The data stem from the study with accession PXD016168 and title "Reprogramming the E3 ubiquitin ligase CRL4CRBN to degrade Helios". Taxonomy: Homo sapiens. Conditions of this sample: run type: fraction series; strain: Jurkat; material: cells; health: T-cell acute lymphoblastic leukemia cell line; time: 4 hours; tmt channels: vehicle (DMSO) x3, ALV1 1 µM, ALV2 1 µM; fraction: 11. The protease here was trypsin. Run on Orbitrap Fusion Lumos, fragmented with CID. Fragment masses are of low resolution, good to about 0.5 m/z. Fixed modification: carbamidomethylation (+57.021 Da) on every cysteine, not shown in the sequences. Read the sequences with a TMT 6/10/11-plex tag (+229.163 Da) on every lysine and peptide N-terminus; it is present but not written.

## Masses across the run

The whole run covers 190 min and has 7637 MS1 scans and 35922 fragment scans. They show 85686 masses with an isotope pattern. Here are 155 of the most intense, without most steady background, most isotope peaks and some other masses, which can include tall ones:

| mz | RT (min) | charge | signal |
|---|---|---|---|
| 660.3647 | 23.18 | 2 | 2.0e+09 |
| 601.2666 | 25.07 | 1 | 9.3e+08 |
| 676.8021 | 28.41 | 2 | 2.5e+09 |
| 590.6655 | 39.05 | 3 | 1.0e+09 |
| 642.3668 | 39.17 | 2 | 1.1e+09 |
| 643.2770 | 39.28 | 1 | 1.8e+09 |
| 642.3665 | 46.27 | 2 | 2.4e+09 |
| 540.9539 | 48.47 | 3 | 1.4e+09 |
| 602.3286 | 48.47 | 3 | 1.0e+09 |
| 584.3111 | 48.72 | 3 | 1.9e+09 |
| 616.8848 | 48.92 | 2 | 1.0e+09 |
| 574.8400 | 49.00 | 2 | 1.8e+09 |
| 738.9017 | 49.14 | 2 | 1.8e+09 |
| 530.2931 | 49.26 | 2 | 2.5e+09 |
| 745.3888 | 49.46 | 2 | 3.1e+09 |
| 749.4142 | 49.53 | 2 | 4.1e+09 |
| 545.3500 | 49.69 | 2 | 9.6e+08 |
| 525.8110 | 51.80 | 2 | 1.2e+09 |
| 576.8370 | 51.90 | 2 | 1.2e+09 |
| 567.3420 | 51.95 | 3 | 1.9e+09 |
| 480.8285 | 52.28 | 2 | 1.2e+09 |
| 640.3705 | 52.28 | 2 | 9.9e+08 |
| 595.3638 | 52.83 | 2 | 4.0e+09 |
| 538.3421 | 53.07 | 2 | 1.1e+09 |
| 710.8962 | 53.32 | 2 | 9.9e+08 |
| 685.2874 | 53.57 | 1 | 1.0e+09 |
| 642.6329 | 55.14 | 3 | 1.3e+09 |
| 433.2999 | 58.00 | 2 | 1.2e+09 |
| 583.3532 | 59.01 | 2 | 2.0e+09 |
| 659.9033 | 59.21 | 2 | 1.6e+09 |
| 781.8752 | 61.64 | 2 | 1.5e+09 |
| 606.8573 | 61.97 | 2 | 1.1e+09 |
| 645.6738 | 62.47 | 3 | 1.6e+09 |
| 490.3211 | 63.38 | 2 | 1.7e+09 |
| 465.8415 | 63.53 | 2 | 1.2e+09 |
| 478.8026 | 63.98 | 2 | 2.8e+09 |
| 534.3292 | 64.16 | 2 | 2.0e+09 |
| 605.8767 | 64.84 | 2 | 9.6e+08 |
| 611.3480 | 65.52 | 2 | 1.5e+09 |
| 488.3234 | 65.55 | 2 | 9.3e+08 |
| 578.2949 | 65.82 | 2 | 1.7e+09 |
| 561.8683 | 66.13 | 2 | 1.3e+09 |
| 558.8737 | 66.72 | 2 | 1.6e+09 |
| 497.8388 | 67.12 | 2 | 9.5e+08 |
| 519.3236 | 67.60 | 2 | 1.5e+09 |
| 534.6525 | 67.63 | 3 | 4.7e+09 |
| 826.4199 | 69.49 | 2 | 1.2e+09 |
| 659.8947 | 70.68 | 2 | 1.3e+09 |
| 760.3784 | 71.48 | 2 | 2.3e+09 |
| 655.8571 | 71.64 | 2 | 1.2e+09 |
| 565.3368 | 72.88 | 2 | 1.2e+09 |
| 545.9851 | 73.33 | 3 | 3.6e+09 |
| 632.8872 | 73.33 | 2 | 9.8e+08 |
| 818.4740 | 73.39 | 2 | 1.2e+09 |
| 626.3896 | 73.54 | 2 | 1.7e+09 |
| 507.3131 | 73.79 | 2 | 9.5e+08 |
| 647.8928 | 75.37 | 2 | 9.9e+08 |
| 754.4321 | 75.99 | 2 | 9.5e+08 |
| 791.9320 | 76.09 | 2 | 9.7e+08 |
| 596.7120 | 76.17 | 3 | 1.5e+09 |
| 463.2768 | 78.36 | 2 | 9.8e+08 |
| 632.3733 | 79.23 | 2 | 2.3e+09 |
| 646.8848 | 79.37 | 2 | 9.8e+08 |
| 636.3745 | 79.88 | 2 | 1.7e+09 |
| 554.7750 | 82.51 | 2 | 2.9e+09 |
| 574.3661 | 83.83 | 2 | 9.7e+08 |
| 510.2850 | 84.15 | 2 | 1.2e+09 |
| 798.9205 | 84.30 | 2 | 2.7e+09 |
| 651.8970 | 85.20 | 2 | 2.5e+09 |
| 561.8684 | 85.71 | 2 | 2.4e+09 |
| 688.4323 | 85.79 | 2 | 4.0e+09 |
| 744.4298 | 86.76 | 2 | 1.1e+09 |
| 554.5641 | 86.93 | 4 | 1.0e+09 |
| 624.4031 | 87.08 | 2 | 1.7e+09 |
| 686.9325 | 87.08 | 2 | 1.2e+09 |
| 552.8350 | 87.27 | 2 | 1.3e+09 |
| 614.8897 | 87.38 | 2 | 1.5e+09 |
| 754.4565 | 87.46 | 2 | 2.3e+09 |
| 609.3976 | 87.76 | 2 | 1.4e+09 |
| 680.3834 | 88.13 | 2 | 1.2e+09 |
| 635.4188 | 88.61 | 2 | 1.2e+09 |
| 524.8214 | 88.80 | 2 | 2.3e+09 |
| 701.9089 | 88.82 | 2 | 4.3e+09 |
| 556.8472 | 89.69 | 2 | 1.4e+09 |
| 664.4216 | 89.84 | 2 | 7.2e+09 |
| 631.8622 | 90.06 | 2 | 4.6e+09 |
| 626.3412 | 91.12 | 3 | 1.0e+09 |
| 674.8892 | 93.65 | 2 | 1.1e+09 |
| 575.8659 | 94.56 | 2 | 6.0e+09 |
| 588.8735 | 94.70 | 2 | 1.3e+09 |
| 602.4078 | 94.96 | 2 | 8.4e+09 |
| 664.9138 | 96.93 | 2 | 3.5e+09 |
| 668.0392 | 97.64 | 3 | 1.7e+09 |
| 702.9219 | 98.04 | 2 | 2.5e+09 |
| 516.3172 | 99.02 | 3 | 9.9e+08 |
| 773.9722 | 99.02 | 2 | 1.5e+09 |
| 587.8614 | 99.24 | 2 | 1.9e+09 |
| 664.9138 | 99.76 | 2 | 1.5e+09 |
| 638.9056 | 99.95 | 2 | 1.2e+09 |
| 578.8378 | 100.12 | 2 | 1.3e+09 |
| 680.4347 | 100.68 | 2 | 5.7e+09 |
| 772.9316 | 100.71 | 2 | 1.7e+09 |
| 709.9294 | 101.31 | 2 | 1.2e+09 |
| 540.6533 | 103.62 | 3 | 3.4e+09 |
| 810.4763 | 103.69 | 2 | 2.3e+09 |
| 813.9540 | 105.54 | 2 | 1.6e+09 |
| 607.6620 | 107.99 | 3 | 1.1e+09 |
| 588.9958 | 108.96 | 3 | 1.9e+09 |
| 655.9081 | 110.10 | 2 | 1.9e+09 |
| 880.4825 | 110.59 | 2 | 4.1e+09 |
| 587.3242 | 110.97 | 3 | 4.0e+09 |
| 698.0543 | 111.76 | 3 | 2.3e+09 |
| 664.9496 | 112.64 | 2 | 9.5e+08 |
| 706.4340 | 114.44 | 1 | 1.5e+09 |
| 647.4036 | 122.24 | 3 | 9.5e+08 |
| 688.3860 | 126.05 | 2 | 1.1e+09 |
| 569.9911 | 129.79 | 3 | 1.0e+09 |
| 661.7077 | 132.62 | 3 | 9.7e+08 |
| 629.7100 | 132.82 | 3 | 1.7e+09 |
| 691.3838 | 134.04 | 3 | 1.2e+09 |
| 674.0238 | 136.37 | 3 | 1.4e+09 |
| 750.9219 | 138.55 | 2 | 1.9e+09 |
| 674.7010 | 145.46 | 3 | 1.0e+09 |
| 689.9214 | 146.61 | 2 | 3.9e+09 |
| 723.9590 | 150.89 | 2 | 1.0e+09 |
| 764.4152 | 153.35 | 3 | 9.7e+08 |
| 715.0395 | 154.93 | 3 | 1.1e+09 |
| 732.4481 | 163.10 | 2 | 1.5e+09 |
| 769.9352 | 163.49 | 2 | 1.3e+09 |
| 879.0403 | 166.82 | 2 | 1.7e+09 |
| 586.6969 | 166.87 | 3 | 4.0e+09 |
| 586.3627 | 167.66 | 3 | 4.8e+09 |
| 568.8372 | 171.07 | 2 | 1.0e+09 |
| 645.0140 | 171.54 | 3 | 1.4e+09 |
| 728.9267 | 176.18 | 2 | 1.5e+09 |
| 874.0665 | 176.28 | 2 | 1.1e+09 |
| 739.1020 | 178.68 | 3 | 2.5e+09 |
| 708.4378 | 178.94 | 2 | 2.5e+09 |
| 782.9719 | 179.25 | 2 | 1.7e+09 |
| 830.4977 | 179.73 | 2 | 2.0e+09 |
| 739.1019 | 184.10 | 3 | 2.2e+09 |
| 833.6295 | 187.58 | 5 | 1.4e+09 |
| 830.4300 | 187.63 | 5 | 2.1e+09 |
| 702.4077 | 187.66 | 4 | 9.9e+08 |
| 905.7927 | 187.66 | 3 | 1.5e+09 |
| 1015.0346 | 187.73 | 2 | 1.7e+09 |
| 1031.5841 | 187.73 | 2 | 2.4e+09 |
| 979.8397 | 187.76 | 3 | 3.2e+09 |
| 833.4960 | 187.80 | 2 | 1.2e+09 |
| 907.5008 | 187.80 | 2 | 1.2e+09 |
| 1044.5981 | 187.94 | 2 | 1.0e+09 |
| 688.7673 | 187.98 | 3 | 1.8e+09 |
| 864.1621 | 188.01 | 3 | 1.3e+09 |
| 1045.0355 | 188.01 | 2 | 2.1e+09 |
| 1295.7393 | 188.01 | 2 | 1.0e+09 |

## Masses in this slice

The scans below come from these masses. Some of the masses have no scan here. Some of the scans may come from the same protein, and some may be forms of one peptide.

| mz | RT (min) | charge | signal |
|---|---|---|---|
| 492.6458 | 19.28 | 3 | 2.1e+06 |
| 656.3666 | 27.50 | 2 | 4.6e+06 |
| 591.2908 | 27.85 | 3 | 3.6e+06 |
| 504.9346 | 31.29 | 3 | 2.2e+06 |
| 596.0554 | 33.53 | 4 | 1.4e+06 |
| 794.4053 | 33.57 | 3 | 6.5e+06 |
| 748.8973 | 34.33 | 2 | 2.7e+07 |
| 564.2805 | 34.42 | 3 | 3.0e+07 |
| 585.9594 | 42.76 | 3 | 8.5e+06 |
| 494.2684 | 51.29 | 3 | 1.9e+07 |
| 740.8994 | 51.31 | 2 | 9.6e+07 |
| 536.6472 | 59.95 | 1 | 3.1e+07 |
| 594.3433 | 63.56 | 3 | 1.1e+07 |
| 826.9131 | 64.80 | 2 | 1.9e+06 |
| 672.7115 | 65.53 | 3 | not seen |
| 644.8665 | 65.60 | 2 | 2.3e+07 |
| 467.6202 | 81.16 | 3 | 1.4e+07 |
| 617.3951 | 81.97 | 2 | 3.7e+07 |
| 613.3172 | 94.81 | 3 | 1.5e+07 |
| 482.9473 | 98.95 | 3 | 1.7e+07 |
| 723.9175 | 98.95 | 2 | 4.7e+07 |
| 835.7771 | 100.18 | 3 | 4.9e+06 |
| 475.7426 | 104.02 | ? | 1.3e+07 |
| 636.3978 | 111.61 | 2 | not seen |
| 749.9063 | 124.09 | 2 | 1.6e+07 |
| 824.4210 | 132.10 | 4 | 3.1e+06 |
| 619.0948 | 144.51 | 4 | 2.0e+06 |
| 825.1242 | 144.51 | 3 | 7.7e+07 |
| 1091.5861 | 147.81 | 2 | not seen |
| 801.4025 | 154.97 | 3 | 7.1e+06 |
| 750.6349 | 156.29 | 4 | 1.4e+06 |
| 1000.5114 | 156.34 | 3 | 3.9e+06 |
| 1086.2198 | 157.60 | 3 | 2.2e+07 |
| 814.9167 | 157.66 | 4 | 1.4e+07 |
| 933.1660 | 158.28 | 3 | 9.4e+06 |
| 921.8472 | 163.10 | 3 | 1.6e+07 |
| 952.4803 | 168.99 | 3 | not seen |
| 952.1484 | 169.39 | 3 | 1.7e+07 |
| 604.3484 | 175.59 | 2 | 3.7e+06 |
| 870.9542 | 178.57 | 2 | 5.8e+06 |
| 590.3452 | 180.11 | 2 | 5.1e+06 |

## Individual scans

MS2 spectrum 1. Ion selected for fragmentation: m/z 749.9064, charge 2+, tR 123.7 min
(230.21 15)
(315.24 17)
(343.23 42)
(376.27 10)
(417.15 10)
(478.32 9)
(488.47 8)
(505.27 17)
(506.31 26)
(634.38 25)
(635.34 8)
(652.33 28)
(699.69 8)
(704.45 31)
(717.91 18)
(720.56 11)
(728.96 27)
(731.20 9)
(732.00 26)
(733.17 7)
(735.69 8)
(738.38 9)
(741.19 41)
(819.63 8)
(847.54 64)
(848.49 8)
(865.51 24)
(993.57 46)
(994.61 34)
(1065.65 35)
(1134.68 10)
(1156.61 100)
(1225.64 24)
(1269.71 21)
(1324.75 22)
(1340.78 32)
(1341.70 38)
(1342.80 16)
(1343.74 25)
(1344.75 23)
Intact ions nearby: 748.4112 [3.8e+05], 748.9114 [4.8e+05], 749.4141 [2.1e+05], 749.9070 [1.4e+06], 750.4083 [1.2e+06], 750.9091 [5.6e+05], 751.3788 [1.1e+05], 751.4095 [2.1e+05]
Annotation:
505.27 → y4
652.33 → y5
376.27 → y6++
865.51 → y7
993.57 → y8
1156.61 → y9
343.23 → b1
506.31 → b2
634.38 → b3
847.54 → b5
1065.65 → b7
1225.64 → b8
1324.75 → b9
417.15 → y3-NH3
315.24 → a1
478.32 → a2
720.56 → a4
819.63 → a5
741.19 → parent-H2O++
Ranked matches:
1. LYQNVFACVR [confident]

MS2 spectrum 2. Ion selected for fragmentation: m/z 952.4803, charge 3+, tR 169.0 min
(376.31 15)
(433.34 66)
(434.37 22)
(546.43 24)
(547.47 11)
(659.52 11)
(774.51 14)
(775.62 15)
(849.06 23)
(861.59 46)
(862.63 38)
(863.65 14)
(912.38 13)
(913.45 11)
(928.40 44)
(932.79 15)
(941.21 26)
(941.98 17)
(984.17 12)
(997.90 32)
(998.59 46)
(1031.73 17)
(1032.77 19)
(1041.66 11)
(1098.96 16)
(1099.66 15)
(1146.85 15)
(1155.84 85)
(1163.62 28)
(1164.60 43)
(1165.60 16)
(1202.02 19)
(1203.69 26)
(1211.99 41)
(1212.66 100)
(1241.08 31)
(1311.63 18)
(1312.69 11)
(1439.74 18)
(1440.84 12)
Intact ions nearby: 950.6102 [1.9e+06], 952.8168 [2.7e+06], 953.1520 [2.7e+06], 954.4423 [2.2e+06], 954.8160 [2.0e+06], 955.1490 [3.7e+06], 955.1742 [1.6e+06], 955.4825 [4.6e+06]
Annotation:
376.31 → y1
433.34 → y2
546.43 → y3
659.52 → y4
774.51 → y5
861.59 → y6
1031.73 → y8
1164.60 → b8
1311.63 → b9
1439.74 → b10
849.06 → b12++
997.90 → b15++
1041.66 → b16++
1098.96 → b17++
1155.84 → b18++
1211.99 → b19++
775.62 → b11-H2O++
1032.77 → b16-H2O++
1146.85 → b18-H2O++
434.37 → y2 iso1
547.47 → y3 iso1
1165.60 → b8 iso1
1312.69 → b9 iso1
1440.84 → b10 iso1
Ranked matches:
1. TCQEN[Deamidated]SDVFQQEQGISDLLGK [likely]
2. TCQ[Deamidated]ENSDVFQQEQGISDLLGK [unlikely]

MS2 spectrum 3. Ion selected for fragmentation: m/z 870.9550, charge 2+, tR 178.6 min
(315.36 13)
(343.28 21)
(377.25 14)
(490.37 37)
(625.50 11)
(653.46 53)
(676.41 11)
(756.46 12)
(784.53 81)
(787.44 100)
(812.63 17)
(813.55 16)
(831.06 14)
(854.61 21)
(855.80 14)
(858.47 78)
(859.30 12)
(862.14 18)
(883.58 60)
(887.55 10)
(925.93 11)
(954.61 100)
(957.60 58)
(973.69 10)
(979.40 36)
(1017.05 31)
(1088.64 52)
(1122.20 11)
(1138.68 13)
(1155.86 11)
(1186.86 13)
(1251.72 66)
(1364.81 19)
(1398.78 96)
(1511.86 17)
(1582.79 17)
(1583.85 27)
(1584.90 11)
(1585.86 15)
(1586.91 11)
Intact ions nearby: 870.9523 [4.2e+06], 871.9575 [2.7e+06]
Annotation:
377.25 → y3
787.44 → y7
858.47 → y8
957.60 → y9
1088.64 → y10
1251.72 → y11
1398.78 → y12
343.28 → b1
490.37 → b2
653.46 → b3
784.53 → b4
883.58 → b5
954.61 → b6
1138.68 → b8
1364.81 → b10
315.36 → a1
625.50 → a3
756.46 → a4
862.14 → parent-H2O++
859.30 → y8 iso1
Ranked matches:
1. LFYMVAPSPEAMR [confident]

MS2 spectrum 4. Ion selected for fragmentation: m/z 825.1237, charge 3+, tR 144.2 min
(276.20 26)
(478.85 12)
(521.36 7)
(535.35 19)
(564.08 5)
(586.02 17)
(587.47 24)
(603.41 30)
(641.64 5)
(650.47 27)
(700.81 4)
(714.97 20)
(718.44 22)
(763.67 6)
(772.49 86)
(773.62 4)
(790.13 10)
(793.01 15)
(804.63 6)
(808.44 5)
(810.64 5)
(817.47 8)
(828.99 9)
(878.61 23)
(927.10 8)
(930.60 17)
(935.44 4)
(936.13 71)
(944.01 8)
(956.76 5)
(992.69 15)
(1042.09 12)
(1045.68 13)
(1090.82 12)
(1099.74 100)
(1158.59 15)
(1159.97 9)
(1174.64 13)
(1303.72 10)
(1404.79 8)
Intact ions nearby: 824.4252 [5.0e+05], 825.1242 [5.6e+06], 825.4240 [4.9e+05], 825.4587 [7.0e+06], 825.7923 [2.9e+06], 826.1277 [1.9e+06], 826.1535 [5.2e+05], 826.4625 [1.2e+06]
Annotation:
276.20 → y2
603.41 → y5
718.44 → y6
817.47 → y7
930.60 → y8
1045.68 → y9
1174.64 → y10
1303.72 → y11
1404.79 → y12
944.01 → y17++
587.47 → b1
956.76 → b5
478.85 → b5++
535.35 → b6++
586.02 → b7++
650.47 → b8++
714.97 → b9++
772.49 → b10++
828.99 → b11++
878.61 → b12++
936.13 → b13++
992.69 → b14++
1042.09 → b15++
1099.74 → b16++
763.67 → b10-H2O++
927.10 → b13-H2O++
1090.82 → b16-H2O++
Ranked matches:
1. KPGTNLTEEDLVDIVDTR [confident]

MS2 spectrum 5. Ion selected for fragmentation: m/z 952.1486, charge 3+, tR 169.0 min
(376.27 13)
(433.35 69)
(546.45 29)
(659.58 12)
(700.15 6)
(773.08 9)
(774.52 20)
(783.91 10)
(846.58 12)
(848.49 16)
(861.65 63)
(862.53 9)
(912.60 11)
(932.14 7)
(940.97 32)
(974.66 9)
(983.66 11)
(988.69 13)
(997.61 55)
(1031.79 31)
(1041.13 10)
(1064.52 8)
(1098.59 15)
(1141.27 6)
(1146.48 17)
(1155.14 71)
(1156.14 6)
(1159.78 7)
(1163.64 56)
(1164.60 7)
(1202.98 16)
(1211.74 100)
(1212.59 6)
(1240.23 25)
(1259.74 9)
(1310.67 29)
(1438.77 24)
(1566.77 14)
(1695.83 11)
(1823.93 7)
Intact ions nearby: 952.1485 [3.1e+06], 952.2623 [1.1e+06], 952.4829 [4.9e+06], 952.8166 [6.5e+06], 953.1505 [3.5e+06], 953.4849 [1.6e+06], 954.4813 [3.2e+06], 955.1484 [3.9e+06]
Annotation:
376.27 → y1
433.35 → y2
546.45 → y3
659.58 → y4
774.52 → y5
861.65 → y6
974.66 → y7
1031.79 → y8
1159.78 → y9
773.08 → y12++
846.58 → y13++
1064.52 → b7
1163.64 → b8
1310.67 → b9
1438.77 → b10
1566.77 → b11
783.91 → b11++
1695.83 → b12
848.49 → b12++
1823.93 → b13
912.60 → b13++
940.97 → b14++
1041.13 → b16++
1098.59 → b17++
1155.14 → b18++
1211.74 → b19++
1240.23 → b20++
700.15 → y11-H2O++
932.14 → b14-H2O++
988.69 → b15-H2O++ or y16-NH3++
1146.48 → b8-NH3 or b18-H2O++
1164.60 → b8 iso1
Ranked matches:
1. TCQENSDVFQQEQGISDLLGK [confident]

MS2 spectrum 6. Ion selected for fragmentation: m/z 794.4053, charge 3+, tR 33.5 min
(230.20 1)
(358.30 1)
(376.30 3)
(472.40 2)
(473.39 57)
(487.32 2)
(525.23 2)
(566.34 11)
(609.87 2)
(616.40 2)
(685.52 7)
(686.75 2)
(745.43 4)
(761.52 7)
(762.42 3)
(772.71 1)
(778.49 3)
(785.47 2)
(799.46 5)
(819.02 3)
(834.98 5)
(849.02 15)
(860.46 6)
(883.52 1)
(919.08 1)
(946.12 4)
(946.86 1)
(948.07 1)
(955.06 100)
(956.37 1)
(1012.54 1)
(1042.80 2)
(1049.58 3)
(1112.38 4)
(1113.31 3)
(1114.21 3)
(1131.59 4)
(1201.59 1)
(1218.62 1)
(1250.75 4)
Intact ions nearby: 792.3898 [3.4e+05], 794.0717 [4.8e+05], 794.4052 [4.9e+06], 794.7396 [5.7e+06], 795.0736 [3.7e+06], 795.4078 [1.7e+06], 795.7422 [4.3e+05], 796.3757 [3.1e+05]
Annotation:
376.30 → y1
473.39 → y2
685.52 → y4
1250.75 → y10
761.52 → y12++
819.02 → y13++
487.32 → b2
616.40 → b3
745.43 → b4
860.46 → b5
1131.59 → b7
566.34 → b7++
1218.62 → b8
799.46 → b12++
849.02 → b13++
955.06 → b15++
1049.58 → y8-NH3
946.12 → b15-H2O++
Ranked matches:
1. QEEEDRDSPGPQVPDPK [confident]

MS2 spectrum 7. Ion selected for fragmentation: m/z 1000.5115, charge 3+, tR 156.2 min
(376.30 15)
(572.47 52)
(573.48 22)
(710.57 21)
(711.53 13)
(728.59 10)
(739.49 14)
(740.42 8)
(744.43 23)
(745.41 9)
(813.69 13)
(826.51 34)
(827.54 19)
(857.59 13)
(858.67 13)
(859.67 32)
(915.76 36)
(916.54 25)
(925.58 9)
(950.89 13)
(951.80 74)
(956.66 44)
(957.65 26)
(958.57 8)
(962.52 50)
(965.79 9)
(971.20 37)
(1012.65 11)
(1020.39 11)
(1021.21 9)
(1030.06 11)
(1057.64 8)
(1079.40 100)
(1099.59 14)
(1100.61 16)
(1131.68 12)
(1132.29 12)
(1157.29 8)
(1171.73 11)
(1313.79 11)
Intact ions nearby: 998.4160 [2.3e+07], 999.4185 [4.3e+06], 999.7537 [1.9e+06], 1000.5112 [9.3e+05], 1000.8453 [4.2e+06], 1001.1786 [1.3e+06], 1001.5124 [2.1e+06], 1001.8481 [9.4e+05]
Annotation:
376.30 → y1
572.47 → y3
739.49 → y4
826.51 → y5
925.58 → y6
1012.65 → y7
1099.59 → y8
744.43 → b5
857.59 → b6
956.66 → b7
1057.64 → b8
1171.73 → b9
915.76 → b15++
728.59 → y5-H3PO4
573.48 → y3 iso1
740.42 → y4 iso1
745.41 → b5 iso1
957.65 → b7 iso1
Ranked matches:
1. TDQGILVTNQDACALASSVSS[Phospho]PVK [probable]

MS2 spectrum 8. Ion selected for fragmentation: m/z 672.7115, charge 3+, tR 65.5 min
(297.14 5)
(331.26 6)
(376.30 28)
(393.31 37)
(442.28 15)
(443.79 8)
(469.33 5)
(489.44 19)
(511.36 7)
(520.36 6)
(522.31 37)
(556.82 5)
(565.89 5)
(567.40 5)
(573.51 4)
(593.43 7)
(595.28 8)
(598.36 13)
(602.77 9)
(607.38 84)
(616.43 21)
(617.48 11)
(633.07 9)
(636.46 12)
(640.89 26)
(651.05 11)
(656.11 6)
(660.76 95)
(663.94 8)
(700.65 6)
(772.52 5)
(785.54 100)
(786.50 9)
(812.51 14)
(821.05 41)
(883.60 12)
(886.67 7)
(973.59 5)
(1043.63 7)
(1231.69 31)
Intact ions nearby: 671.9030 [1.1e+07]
Annotation:
376.30 → y1
489.44 → y2
617.48 → y3
785.54 → y5
393.31 → y5++
886.67 → y6
443.79 → y6++
973.59 → y7
567.40 → y8++
602.77 → y9++
331.26 → b1
616.43 → b4
812.51 → b6
883.60 → b7
442.28 → b7++
1043.63 → b8
522.31 → b8++
565.89 → b9++
1231.69 → b10
700.65 → b12++
821.05 → b14++
598.36 → b4-H2O
556.82 → b9-H2O++
607.38 → b10-H2O++
656.11 → b11-H2O++
786.50 → y5 iso1
Ranked matches:
1. TPSTPVACSTPAQLK [confident]

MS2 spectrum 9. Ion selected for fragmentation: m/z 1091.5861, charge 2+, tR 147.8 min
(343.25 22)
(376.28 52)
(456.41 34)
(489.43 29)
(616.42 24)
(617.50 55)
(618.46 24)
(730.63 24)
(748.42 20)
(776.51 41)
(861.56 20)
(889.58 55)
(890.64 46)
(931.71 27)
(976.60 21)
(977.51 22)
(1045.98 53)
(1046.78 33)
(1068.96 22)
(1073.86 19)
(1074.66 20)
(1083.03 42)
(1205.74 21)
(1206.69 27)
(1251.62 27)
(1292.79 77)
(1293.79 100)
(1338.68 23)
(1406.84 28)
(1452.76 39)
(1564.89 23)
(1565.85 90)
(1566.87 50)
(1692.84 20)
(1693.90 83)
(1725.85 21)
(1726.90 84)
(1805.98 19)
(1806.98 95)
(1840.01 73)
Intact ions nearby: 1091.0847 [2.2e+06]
Annotation:
376.28 → y1
489.43 → y2
617.50 → y3
730.63 → y4
931.71 → y6
1206.69 → y8
1293.79 → y9
1406.84 → y10
1566.87 → y11
1726.90 → y12
1840.01 → y13
343.25 → b1
456.41 → b2
616.42 → b3
776.51 → b4
889.58 → b5
976.60 → b6
1251.62 → b8
1338.68 → b9
1452.76 → b10
1565.85 → b11
1693.90 → b12
1806.98 → b13
748.42 → a4
861.56 → a5
1083.03 → parent-H2O++
618.46 → y3 iso1
Ranked matches:
1. ILCCISCN[Deamidated]SNIQIK [possible]
2. ILCCISCNSNIQIK at M+1 [unlikely]

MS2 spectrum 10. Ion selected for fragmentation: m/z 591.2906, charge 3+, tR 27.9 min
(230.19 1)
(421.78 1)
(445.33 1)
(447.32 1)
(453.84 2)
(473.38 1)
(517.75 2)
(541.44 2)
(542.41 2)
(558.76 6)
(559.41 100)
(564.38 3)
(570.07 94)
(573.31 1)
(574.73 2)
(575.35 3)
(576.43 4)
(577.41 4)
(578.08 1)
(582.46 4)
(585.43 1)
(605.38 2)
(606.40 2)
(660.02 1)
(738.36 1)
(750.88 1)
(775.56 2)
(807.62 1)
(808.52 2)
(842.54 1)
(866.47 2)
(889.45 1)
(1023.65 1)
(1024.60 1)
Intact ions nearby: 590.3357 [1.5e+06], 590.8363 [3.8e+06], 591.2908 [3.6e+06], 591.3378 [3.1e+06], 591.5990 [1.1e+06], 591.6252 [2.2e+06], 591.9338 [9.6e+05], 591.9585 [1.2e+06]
Annotation:
517.75 → y8++
866.47 → b5
Ranked matches:
1. NACYQPM[Oxidation]SFRPR [probable]

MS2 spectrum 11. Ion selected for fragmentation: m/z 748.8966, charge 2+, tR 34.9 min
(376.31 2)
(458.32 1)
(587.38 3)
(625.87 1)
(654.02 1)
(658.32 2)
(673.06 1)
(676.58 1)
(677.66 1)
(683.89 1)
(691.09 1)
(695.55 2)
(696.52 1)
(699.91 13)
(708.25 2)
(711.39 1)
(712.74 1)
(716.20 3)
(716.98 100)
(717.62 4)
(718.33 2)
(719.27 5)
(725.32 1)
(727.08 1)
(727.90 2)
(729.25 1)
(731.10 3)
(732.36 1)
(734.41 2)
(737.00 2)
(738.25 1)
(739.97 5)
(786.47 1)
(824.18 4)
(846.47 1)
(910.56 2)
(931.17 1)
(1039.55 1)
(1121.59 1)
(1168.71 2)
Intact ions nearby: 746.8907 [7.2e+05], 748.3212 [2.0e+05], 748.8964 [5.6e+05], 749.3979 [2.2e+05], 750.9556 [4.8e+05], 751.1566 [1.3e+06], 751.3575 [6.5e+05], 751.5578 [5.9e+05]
Annotation:
587.38 → b3
739.97 → parent-H2O++
Ranked matches:
1. VEEAQGM[Oxidation]MK [possible]
2. VEEAQGMM[Oxidation]K [possible]

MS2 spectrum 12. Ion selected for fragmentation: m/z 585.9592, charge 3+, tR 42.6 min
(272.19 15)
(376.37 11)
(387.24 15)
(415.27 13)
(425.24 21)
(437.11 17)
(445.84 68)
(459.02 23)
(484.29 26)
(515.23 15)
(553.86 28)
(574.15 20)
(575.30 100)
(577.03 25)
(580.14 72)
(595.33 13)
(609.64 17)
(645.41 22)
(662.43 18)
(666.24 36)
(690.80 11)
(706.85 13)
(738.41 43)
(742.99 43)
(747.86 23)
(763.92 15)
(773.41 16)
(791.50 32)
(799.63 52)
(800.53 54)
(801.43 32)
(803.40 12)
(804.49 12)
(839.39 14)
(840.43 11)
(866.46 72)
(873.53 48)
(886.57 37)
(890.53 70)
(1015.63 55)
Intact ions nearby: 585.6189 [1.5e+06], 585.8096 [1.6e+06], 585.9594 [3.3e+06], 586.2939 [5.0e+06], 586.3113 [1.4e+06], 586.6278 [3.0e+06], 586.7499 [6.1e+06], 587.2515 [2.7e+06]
Annotation:
272.19 → y2
662.43 → y5
890.53 → y7
445.84 → y7++
706.85 → y11++
415.27 → b2
738.41 → b4
866.46 → b5
742.99 → b10++
791.50 → b11++
645.41 → y5-NH3
387.24 → a2
575.30 → b3 or y4
580.14 → parent-H2O+++
Ranked matches:
1. NACYQPMSFRPR [confident]

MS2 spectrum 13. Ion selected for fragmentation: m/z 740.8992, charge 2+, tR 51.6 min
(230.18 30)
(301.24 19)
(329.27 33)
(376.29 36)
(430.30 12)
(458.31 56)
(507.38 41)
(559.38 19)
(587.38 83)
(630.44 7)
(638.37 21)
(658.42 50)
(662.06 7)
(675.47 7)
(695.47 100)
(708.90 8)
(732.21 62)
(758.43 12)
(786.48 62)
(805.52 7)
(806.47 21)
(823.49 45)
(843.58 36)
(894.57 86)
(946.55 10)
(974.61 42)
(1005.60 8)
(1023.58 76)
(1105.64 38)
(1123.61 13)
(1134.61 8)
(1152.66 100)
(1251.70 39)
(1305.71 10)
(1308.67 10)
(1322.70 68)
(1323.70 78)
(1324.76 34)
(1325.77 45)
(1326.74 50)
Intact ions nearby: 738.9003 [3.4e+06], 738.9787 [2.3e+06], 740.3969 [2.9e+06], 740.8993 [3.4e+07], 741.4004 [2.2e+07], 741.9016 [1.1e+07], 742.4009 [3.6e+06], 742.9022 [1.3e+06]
Annotation:
376.29 → y1
507.38 → y2
638.37 → y3
695.47 → y4
823.49 → y5
894.57 → y6
1023.58 → y7
1152.66 → y8
329.27 → b1
458.31 → b2
587.38 → b3
658.42 → b4
786.48 → b5
843.58 → b6
974.61 → b7
1105.64 → b8
805.52 → y5-H2O
806.47 → y5-NH3
1005.60 → y7-H2O
1134.61 → y8-H2O
301.24 → a1
430.30 → a2
559.38 → a3
630.44 → a4
758.43 → a5
946.55 → a7
732.21 → parent-H2O++
Ranked matches:
1. VEEAQGMMK [confident]

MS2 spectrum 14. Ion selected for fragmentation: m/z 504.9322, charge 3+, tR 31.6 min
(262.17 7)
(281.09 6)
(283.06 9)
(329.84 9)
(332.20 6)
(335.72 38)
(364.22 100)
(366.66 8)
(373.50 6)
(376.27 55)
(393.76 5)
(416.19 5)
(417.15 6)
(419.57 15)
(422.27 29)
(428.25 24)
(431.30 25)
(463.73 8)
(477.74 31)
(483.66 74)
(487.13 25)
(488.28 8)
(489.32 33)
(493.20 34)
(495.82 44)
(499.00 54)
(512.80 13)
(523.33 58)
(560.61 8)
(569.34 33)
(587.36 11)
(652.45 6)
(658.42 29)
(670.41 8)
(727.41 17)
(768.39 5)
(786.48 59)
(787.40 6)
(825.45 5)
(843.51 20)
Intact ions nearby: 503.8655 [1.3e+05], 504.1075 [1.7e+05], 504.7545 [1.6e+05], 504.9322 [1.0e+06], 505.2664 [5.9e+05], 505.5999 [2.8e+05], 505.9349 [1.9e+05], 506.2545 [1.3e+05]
Against scan 13, the neutral mass is about 31.99 Da heavier. Shared peaks include scan 13's b3, b4, b5, b6 and y1. Shifted by that mass: that scan's y3 to 670.41, y4 to 727.41.
Annotation:
376.27 → y1
523.33 → y2
262.17 → y2++
670.41 → y3
335.72 → y3++
727.41 → y4
364.22 → y4++
428.25 → y5++
463.73 → y6++
587.36 → b3
658.42 → b4
329.84 → b4++
786.48 → b5
393.76 → b5++
843.51 → b6
422.27 → b6++
495.82 → b7++
652.45 → y3-H2O
768.39 → b5-H2O
825.45 → b6-H2O
569.34 → b8++ or b3-H2O
499.00 → parent-H2O+++
787.40 → b5 iso1
Ranked matches:
1. VEEAQGM[Oxidation]M[Oxidation]K [confident]

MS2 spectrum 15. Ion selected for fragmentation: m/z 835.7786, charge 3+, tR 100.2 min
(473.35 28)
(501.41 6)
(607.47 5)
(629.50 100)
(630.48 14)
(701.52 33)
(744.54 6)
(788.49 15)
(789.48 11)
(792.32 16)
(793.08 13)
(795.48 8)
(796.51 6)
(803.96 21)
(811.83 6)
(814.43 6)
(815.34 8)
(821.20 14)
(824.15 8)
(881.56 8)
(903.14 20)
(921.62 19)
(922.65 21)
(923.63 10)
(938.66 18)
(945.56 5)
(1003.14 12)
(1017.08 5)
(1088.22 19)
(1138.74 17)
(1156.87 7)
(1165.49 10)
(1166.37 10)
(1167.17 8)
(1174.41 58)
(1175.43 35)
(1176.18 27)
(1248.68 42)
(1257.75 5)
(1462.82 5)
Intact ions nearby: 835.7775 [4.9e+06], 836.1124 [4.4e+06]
Annotation:
701.52 → y4
1156.87 → y7
1257.75 → y8
629.50 → y8++
881.56 → y13++
938.66 → y14++
1003.14 → y15++
1088.22 → y17++
501.41 → b3
744.54 → b5
945.56 → b7
1248.68 → b10
1462.82 → b12
903.14 → b14++
1017.08 → b16++
1138.74 → y7-H2O
814.43 → b6-NH3
473.35 → y2 or a3
Ranked matches:
1. TGLENSNSTDTLWRPMPK [confident]

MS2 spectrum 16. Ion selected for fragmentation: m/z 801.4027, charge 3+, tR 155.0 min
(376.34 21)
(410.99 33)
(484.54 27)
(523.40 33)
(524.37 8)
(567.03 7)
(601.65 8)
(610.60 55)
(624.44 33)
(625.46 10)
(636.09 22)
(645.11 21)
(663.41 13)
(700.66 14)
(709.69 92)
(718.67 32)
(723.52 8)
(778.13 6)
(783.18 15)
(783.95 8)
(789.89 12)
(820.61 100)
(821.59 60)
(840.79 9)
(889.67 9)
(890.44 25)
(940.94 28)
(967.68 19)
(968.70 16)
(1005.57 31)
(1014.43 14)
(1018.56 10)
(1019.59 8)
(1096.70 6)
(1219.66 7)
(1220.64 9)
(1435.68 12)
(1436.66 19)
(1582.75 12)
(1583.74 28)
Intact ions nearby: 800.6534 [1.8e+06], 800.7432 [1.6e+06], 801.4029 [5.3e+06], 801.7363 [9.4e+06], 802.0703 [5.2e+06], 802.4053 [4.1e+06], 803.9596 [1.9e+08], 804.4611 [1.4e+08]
Annotation:
376.34 → y1
523.40 → y2
624.44 → y3
723.52 → y4
820.61 → y5
410.99 → y5++
967.68 → y6
484.54 → y6++
1096.70 → y7
636.09 → y9++
663.41 → b4
1018.56 → b7
567.03 → b8++
1219.66 → b9
610.60 → b9++
1435.68 → b11
718.67 → b11++
1582.75 → b12
840.79 → b13++
1014.43 → b16++
645.11 → b10-H2O++
709.69 → b11-H2O++
783.18 → b12-H2O++
889.67 → b6 or b14++
524.37 → y2 iso1
625.46 → y3 iso1
821.59 → y5 iso1
1019.59 → b7 iso1
Ranked matches:
1. GFDNPEENSSEFPVTFK [confident]

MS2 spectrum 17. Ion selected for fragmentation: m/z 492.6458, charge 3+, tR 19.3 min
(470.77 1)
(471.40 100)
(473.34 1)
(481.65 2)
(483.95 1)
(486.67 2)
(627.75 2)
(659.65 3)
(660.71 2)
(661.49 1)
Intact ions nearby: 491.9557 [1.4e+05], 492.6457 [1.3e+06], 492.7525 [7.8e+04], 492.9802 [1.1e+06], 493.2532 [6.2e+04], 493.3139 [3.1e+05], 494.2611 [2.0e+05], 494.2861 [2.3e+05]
Annotation: none made
Ranked matches:
1. KAPTM[Oxidation]PK [unlikely]

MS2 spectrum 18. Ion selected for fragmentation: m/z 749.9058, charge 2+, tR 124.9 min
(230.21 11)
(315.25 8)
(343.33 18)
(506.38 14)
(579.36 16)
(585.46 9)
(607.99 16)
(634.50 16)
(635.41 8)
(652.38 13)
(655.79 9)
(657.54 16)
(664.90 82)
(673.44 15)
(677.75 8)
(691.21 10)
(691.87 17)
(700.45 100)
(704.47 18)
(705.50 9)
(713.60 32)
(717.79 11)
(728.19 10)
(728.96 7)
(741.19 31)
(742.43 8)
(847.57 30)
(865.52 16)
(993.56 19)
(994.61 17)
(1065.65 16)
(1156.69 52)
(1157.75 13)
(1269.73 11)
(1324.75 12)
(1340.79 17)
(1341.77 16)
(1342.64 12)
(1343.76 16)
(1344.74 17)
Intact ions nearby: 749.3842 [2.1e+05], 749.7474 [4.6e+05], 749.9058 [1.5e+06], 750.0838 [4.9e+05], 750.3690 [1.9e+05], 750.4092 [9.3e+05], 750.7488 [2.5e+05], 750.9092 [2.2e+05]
Same precursor as scan 1. Recurring here: scan 1's b3, b5, b7, b9, y5, y7, y8 and y9.
Annotation:
652.38 → y5
865.52 → y7
993.56 → y8
1156.69 → y9
343.33 → b1
506.38 → b2
634.50 → b3
847.57 → b5
1065.65 → b7
1324.75 → b9
315.25 → a1
741.19 → parent-H2O++
635.41 → b3 iso1
1157.75 → y9 iso1
Ranked matches:
1. LYQNVFACVR [confident]

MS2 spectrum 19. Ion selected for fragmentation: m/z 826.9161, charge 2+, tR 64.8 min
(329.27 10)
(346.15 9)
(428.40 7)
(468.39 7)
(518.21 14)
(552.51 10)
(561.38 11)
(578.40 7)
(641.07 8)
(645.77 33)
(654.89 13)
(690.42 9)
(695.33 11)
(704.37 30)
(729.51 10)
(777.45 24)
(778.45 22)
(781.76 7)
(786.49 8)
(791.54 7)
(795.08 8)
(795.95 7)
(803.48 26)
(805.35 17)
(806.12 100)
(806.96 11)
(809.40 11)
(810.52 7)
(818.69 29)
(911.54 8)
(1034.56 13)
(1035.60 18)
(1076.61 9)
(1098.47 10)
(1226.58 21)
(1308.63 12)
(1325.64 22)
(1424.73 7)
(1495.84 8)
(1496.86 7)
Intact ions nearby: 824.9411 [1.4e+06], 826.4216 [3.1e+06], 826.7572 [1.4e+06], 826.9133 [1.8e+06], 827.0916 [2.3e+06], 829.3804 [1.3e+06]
Annotation:
578.40 → y5
911.54 → y8
329.27 → b1
428.40 → b2
561.38 → y5-NH3
690.42 → y6-NH3
468.39 → b3-NH3
Ranked matches:
1. VVGAGEFGEVCSGR [possible]

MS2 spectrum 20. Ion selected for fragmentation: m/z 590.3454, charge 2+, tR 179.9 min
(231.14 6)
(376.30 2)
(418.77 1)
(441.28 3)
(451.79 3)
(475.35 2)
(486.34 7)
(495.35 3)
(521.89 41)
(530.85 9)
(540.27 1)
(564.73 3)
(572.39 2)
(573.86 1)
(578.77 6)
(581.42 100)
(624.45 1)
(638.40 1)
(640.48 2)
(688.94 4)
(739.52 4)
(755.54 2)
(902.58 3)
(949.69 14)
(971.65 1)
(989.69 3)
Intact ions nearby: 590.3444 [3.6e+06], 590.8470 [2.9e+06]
Annotation:
540.27 → y5
640.48 → b4
755.54 → b5
902.58 → b6
989.69 → b7
971.65 → b7-H2O
581.42 → parent-H2O++
Ranked matches:
1. LVVVDFSAT [confident]

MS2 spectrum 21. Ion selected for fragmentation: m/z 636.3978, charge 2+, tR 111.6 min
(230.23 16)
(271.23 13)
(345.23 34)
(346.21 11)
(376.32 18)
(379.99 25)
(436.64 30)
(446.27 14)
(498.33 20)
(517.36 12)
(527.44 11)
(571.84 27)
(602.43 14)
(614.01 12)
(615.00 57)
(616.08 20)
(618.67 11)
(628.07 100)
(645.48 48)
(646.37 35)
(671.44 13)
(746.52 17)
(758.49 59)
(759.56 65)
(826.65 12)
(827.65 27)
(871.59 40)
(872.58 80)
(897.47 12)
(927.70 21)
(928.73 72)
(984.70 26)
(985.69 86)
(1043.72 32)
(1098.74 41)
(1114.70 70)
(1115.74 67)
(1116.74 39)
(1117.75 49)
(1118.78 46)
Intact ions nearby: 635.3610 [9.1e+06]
Annotation:
826.65 → y7
927.70 → y8
345.23 → b1
446.27 → b2
517.36 → b3
645.48 → b4
758.49 → b5
871.59 → b6
984.70 → b7
271.23 → y2-NH3
Ranked matches:
1. DTAQILLLR [confident]

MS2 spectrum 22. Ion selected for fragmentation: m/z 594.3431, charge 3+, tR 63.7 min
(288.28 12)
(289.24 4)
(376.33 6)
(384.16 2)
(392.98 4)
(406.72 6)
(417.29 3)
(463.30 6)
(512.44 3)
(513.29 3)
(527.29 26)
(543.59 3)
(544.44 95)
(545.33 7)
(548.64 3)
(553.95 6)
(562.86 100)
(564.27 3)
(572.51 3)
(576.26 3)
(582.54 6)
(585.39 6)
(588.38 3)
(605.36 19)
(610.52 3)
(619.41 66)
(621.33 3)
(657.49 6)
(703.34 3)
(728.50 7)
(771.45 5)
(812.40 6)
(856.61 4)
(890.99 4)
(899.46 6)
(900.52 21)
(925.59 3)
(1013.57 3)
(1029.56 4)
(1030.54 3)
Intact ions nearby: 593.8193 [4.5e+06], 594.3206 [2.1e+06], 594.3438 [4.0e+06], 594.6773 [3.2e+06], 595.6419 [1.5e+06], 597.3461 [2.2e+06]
Annotation:
376.33 → y1
544.44 → y3
657.49 → y4
728.50 → y5
856.61 → y6
812.40 → b5
406.72 → b5++
925.59 → b6
463.30 → b6++
527.29 → b7++
562.86 → b8++
619.41 → b9++
703.34 → b11++
545.33 → y3 iso1
Ranked matches:
1. LCGDHLQAIPAK [confident]

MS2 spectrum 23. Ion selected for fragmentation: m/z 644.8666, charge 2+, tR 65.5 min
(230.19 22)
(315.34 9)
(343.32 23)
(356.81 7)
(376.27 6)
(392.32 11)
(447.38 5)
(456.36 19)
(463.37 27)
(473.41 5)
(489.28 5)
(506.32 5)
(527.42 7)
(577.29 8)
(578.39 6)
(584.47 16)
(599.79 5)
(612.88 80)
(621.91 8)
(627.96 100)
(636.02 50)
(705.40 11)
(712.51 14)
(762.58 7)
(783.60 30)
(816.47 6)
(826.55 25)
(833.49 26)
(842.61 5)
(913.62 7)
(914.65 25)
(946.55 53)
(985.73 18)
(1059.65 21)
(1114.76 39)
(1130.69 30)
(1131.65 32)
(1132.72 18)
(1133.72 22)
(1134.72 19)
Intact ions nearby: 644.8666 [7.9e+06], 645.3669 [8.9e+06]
Annotation:
506.32 → y4
577.29 → y5
705.40 → y6
833.49 → y7
946.55 → y8
343.32 → b1
456.36 → b2
584.47 → b3
712.51 → b4
783.60 → b5
914.65 → b6
985.73 → b7
1114.76 → b8
489.28 → y4-NH3
816.47 → y7-NH3
315.34 → a1
636.02 → parent-H2O++
Ranked matches:
1. LLQQAMAER [confident]

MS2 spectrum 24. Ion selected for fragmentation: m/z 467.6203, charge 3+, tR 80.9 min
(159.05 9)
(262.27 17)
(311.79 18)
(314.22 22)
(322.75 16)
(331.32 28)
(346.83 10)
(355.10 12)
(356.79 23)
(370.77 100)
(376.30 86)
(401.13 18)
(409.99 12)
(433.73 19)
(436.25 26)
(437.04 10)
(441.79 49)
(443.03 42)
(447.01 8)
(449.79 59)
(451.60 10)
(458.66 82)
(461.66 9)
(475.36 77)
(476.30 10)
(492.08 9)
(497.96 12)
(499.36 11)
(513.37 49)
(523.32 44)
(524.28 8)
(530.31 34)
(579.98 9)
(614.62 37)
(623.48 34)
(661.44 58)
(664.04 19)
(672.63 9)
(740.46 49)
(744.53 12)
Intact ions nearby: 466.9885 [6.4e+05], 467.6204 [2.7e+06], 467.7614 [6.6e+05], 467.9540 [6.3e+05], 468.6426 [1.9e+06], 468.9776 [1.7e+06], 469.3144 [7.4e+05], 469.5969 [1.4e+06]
Annotation:
376.30 → y1
475.36 → y2
661.44 → y3
331.32 → y3++
436.25 → y5++
530.31 → b2
314.22 → b3++
740.46 → b4
370.77 → b4++
513.37 → b6++
461.66 → parent-H2O+++
159.05 → imm W
476.30 → y2 iso1
Ranked matches:
1. HYPLWVK [confident]

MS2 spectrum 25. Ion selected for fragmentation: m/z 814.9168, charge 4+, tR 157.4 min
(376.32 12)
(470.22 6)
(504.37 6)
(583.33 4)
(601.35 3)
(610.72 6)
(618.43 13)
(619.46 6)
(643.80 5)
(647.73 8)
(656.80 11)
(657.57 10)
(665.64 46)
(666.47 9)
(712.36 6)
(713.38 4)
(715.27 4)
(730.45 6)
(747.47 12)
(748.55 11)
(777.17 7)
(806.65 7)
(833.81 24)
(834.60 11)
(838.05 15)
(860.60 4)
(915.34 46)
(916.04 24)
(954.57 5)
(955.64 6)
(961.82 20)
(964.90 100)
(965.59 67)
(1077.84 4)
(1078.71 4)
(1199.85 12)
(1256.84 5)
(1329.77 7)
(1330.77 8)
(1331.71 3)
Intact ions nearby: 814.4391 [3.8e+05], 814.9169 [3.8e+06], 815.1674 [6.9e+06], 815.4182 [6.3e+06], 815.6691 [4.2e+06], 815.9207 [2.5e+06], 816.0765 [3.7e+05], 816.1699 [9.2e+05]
Annotation:
376.32 → y1
504.37 → y2
747.47 → y4
860.60 → y5
1329.77 → y9
665.64 → y9++
777.17 → b12++
833.81 → b13++
915.34 → b14++
964.90 → b15++
1077.84 → b17++
730.45 → y4-NH3
955.64 → b15-H2O++
618.43 → y3 or b4
Ranked matches:
1. VTSTDHYFLSDGLYVPEDQLENQK [confident]

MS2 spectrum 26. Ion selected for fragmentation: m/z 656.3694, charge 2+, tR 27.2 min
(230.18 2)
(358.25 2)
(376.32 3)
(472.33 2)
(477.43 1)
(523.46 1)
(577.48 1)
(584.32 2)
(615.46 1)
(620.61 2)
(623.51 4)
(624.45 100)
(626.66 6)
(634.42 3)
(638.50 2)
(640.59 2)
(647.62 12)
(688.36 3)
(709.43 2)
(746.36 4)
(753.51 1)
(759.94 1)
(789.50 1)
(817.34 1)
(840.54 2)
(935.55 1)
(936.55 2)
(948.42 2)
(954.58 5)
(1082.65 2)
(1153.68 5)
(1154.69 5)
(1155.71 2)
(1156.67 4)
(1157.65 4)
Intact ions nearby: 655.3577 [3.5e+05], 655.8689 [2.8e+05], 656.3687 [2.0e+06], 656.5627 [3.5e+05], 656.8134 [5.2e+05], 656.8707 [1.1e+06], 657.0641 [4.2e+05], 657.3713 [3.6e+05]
Annotation:
376.32 → y1
523.46 → y2
624.45 → y3
840.54 → y5
954.58 → y6
358.25 → b1
472.33 → b2
688.36 → b4
789.50 → b5
647.62 → parent-H2O++
Ranked matches:
1. QNSETFK [confident]

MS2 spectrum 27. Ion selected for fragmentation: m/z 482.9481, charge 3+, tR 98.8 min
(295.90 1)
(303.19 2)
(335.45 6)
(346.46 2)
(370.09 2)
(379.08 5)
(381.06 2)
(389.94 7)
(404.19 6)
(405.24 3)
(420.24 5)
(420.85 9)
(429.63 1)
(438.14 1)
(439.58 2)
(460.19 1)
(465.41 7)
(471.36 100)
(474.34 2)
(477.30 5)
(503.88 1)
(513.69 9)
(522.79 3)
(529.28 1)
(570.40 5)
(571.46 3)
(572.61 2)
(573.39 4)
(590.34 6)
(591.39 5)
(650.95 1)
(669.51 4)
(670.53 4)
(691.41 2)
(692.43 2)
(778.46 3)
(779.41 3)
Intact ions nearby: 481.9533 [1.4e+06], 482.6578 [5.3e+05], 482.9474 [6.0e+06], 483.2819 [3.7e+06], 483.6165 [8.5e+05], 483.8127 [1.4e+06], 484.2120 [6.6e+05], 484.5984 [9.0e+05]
Annotation:
404.19 → y3
590.34 → y4
691.41 → y5
346.46 → y5++
778.46 → y6
389.94 → y6++
570.40 → b4
669.51 → b5
335.45 → b5++
513.69 → b8-H2O++ or b8-NH3++
Ranked matches:
1. AVGLVSTWTQR [confident]

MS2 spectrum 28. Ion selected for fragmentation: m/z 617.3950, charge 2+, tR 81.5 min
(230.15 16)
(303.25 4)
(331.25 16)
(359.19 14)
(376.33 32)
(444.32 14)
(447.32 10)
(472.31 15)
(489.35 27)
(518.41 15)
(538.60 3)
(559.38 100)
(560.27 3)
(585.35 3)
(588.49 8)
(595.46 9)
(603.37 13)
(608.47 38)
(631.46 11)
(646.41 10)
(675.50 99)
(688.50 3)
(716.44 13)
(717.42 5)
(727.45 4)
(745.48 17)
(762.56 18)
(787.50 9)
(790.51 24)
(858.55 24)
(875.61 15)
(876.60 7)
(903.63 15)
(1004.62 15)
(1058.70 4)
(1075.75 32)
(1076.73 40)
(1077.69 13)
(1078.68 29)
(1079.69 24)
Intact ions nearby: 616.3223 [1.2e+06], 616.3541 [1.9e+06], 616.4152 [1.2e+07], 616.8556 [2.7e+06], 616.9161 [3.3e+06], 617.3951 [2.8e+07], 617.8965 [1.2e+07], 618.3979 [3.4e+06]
Annotation:
376.33 → y1
489.35 → y2
588.49 → y3
675.50 → y4
790.51 → y5
903.63 → y6
331.25 → b1
444.32 → b2
559.38 → b3
646.41 → b4
745.48 → b5
858.55 → b6
359.19 → y1-NH3
472.31 → y2-NH3
727.45 → b5-H2O
303.25 → a1
608.47 → parent-H2O++
560.27 → b3 iso1
Ranked matches:
1. TLDSVLK [confident]

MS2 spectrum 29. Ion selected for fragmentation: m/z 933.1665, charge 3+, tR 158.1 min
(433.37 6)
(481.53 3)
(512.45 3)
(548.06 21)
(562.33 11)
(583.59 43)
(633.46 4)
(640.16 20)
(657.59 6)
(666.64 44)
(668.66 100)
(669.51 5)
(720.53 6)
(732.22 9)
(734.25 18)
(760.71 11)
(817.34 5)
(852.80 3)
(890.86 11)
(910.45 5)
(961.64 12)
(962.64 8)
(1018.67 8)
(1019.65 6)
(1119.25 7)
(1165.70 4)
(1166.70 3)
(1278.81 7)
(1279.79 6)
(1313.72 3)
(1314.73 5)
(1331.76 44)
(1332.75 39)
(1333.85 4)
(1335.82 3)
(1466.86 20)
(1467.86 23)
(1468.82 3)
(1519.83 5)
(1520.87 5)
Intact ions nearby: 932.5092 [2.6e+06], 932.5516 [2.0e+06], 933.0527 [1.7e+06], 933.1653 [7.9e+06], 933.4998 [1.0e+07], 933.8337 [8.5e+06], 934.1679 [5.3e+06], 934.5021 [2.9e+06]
Annotation:
633.46 → y4
720.53 → y5
961.64 → y8
481.53 → y8++
1018.67 → y9
1331.76 → y12
666.64 → y12++
732.22 → y13++
1519.83 → y14
760.71 → y14++
852.80 → y16++
562.33 → b4
910.45 → b8
548.06 → b10++
1165.70 → b11
583.59 → b11++
1278.81 → b12
640.16 → b12++
1335.82 → b13
668.66 → b13++
1466.86 → b14
734.25 → b14++
890.86 → b17++
1313.72 → y12-H2O
1314.73 → y12-NH3
962.64 → y8 iso1
1019.65 → y9 iso1
1166.70 → b11 iso1
1279.79 → b12 iso1
1332.75 → y12 iso1
1520.87 → y14 iso1
Ranked matches:
1. GSSTPPGPIAALGMPDTGPGSSSLGK [confident]

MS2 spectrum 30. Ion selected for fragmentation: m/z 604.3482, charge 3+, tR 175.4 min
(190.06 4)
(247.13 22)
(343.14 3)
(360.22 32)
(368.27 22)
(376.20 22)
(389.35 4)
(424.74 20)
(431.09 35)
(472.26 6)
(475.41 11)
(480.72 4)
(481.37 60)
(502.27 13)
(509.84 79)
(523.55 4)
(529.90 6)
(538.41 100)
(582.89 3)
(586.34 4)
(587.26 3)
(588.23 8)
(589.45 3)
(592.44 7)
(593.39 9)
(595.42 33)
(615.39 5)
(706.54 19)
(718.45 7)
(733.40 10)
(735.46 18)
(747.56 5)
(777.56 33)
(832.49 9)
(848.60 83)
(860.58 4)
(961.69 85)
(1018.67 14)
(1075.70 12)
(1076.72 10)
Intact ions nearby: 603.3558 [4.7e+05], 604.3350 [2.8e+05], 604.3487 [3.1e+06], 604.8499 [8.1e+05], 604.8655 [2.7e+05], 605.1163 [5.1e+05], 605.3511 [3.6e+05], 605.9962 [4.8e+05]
Annotation:
376.20 → y1
523.55 → y2
735.46 → y4
368.27 → y4++
343.14 → b1
747.56 → b4
860.58 → b5
431.09 → b5++
961.69 → b6
481.37 → b6++
472.26 → b6-H2O++
529.90 → b7-H2O++
Ranked matches:
1. IQIYITDPDFK [probable]

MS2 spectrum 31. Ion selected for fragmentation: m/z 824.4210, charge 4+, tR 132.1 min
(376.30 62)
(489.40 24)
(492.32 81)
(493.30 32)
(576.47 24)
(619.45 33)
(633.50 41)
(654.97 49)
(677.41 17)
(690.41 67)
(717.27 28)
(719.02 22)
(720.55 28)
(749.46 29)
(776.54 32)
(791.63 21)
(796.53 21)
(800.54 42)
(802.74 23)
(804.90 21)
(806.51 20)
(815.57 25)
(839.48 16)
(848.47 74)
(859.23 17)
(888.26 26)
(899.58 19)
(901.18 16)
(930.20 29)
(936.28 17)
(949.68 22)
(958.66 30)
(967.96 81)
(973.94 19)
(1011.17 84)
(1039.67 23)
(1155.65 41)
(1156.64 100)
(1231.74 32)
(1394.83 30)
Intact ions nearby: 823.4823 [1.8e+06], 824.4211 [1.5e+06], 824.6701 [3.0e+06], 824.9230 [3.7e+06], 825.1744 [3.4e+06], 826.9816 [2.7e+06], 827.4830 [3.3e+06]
Annotation:
376.30 → y1
489.40 → y2
576.47 → y3
633.50 → y4
720.55 → y5
800.54 → y14++
930.20 → y17++
958.66 → y18++
619.45 → b10++
654.97 → b11++
690.41 → b12++
719.02 → b13++
776.54 → b14++
804.90 → b15++
848.47 → b16++
1011.17 → b19++
1039.67 → b20++
1231.74 → b24++
815.57 → y6-H2O
949.68 → y18-H2O++
1394.83 → b28-H2O++
839.48 → a6 or b16-H2O++
Ranked matches:
1. AHCGDPVSLAAAGDGSPDIGPTGELSGSLK [confident]

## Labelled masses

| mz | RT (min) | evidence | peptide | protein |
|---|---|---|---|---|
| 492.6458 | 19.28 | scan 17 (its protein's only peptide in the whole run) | KAPTM[Oxidation]PK (only a guess) | PLRG1, if the peptide is right (rests on one peptide) |
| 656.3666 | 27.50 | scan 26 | QNSETFK | FGD3 |
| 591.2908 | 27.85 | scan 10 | NACYQPM[Oxidation]SFRPR | ATAD2 |
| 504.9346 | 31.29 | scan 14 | VEEAQGM[Oxidation]M[Oxidation]K | LUC7L3 |
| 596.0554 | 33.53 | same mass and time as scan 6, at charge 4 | QEEEDRDSPGPQVPDPK | PHLDB3 |
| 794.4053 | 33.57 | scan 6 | QEEEDRDSPGPQVPDPK | PHLDB3 |
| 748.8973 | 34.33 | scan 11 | VEEAQGM[Oxidation]MK (site uncertain) | LUC7L3 |
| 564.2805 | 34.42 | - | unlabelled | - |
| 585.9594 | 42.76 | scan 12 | NACYQPMSFRPR | ATAD2 |
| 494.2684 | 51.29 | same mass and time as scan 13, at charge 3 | VEEAQGMMK | LUC7L3 |
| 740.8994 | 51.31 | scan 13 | VEEAQGMMK | LUC7L3 |
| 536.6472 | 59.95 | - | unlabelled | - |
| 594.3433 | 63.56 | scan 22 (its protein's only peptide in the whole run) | LCGDHLQAIPAK | UNG (rests on one peptide) |
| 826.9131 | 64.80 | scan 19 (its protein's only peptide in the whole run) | VVGAGEFGEVCSGR (uncertain) | EPHA3, if the peptide is right (rests on one peptide) |
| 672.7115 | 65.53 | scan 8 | TPSTPVACSTPAQLK | ATAD2 |
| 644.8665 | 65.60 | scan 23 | LLQQAMAER | PHLDB3 |
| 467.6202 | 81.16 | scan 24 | HYPLWVK | MGA |
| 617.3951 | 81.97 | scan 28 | TLDSVLK | MGA (or a close relative) |
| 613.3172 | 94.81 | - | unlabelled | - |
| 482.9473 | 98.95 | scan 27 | AVGLVSTWTQR | FGD3 |
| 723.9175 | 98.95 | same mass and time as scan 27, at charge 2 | AVGLVSTWTQR | FGD3 |
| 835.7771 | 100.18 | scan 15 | TGLENSNSTDTLWRPMPK | MGA |
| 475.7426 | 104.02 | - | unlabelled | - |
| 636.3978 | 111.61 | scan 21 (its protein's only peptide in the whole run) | DTAQILLLR | HACE1 (rests on one peptide) |
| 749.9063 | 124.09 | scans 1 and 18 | LYQNVFACVR | MTHFD1 |
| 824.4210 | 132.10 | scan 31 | AHCGDPVSLAAAGDGSPDIGPTGELSGSLK | FGD3 |
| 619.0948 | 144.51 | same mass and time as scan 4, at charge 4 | KPGTNLTEEDLVDIVDTR | C5orf22 |
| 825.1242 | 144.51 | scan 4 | KPGTNLTEEDLVDIVDTR | C5orf22 |
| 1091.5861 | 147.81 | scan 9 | ILCCISCN[Deamidated]SNIQIK (uncertain) | NUP205 |
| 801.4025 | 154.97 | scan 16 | GFDNPEENSSEFPVTFK | MGA |
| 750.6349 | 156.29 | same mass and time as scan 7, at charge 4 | TDQGILVTNQDACALASSVSS[Phospho]PVK | MGA |
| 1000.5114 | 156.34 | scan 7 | TDQGILVTNQDACALASSVSS[Phospho]PVK | MGA |
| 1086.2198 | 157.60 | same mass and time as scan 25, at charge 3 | VTSTDHYFLSDGLYVPEDQLENQK | C5orf22 |
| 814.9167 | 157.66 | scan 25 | VTSTDHYFLSDGLYVPEDQLENQK | C5orf22 |
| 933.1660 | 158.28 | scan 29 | GSSTPPGPIAALGMPDTGPGSSSLGK | FGD3 |
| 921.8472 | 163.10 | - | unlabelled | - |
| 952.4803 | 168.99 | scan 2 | TCQEN[Deamidated]SDVFQQEQGISDLLGK (site uncertain) | MGA |
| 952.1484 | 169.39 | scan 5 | TCQENSDVFQQEQGISDLLGK | MGA |
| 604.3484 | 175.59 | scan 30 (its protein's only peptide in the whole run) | IQIYITDPDFK | TTC3 (rests on one peptide) |
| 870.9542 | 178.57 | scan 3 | LFYMVAPSPEAMR | PHLDB3 |
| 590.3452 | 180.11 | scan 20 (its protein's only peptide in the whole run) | LVVVDFSAT | TXN (rests on one peptide) |

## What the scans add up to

- Scans 2, 5, 7, 15, 16, 24 and 28: 6 peptides of MAX gene-associated protein (MGA, Q8IWI9). These scans cover residues 36-59, 867-873, 1156-1162, 2119-2135, 2207-2227 and 2971-2988 of its 3065 residues. 1 of the peptides could also come from a close relative.
- Scans 3, 6 and 23: 3 peptides of Pleckstrin homology-like domain family B member 3 (PHLDB3, Q6NSJ2). These scans cover residues 247-263, 461-469 and 612-624 of its 640 residues.
- Scans 4 and 25: 2 peptides of UPF0489 protein C5orf22 (C5orf22, Q49AR2). These scans cover residues 127-150 and 283-300 of its 442 residues.
- Scans 8, 10 and 12: 2 peptides of ATPase family AAA domain-containing protein 2 (ATAD2, Q6PL18). These scans cover residues 783-794 and 1149-1163 of its 1390 residues.
- Scans 26, 27, 29 and 31: 4 peptides of FYVE, RhoGEF and PH domain-containing protein 3 (FGD3, Q5JSP0). These scans cover residues 6-31, 41-70, 257-267 and 473-479 of its 725 residues.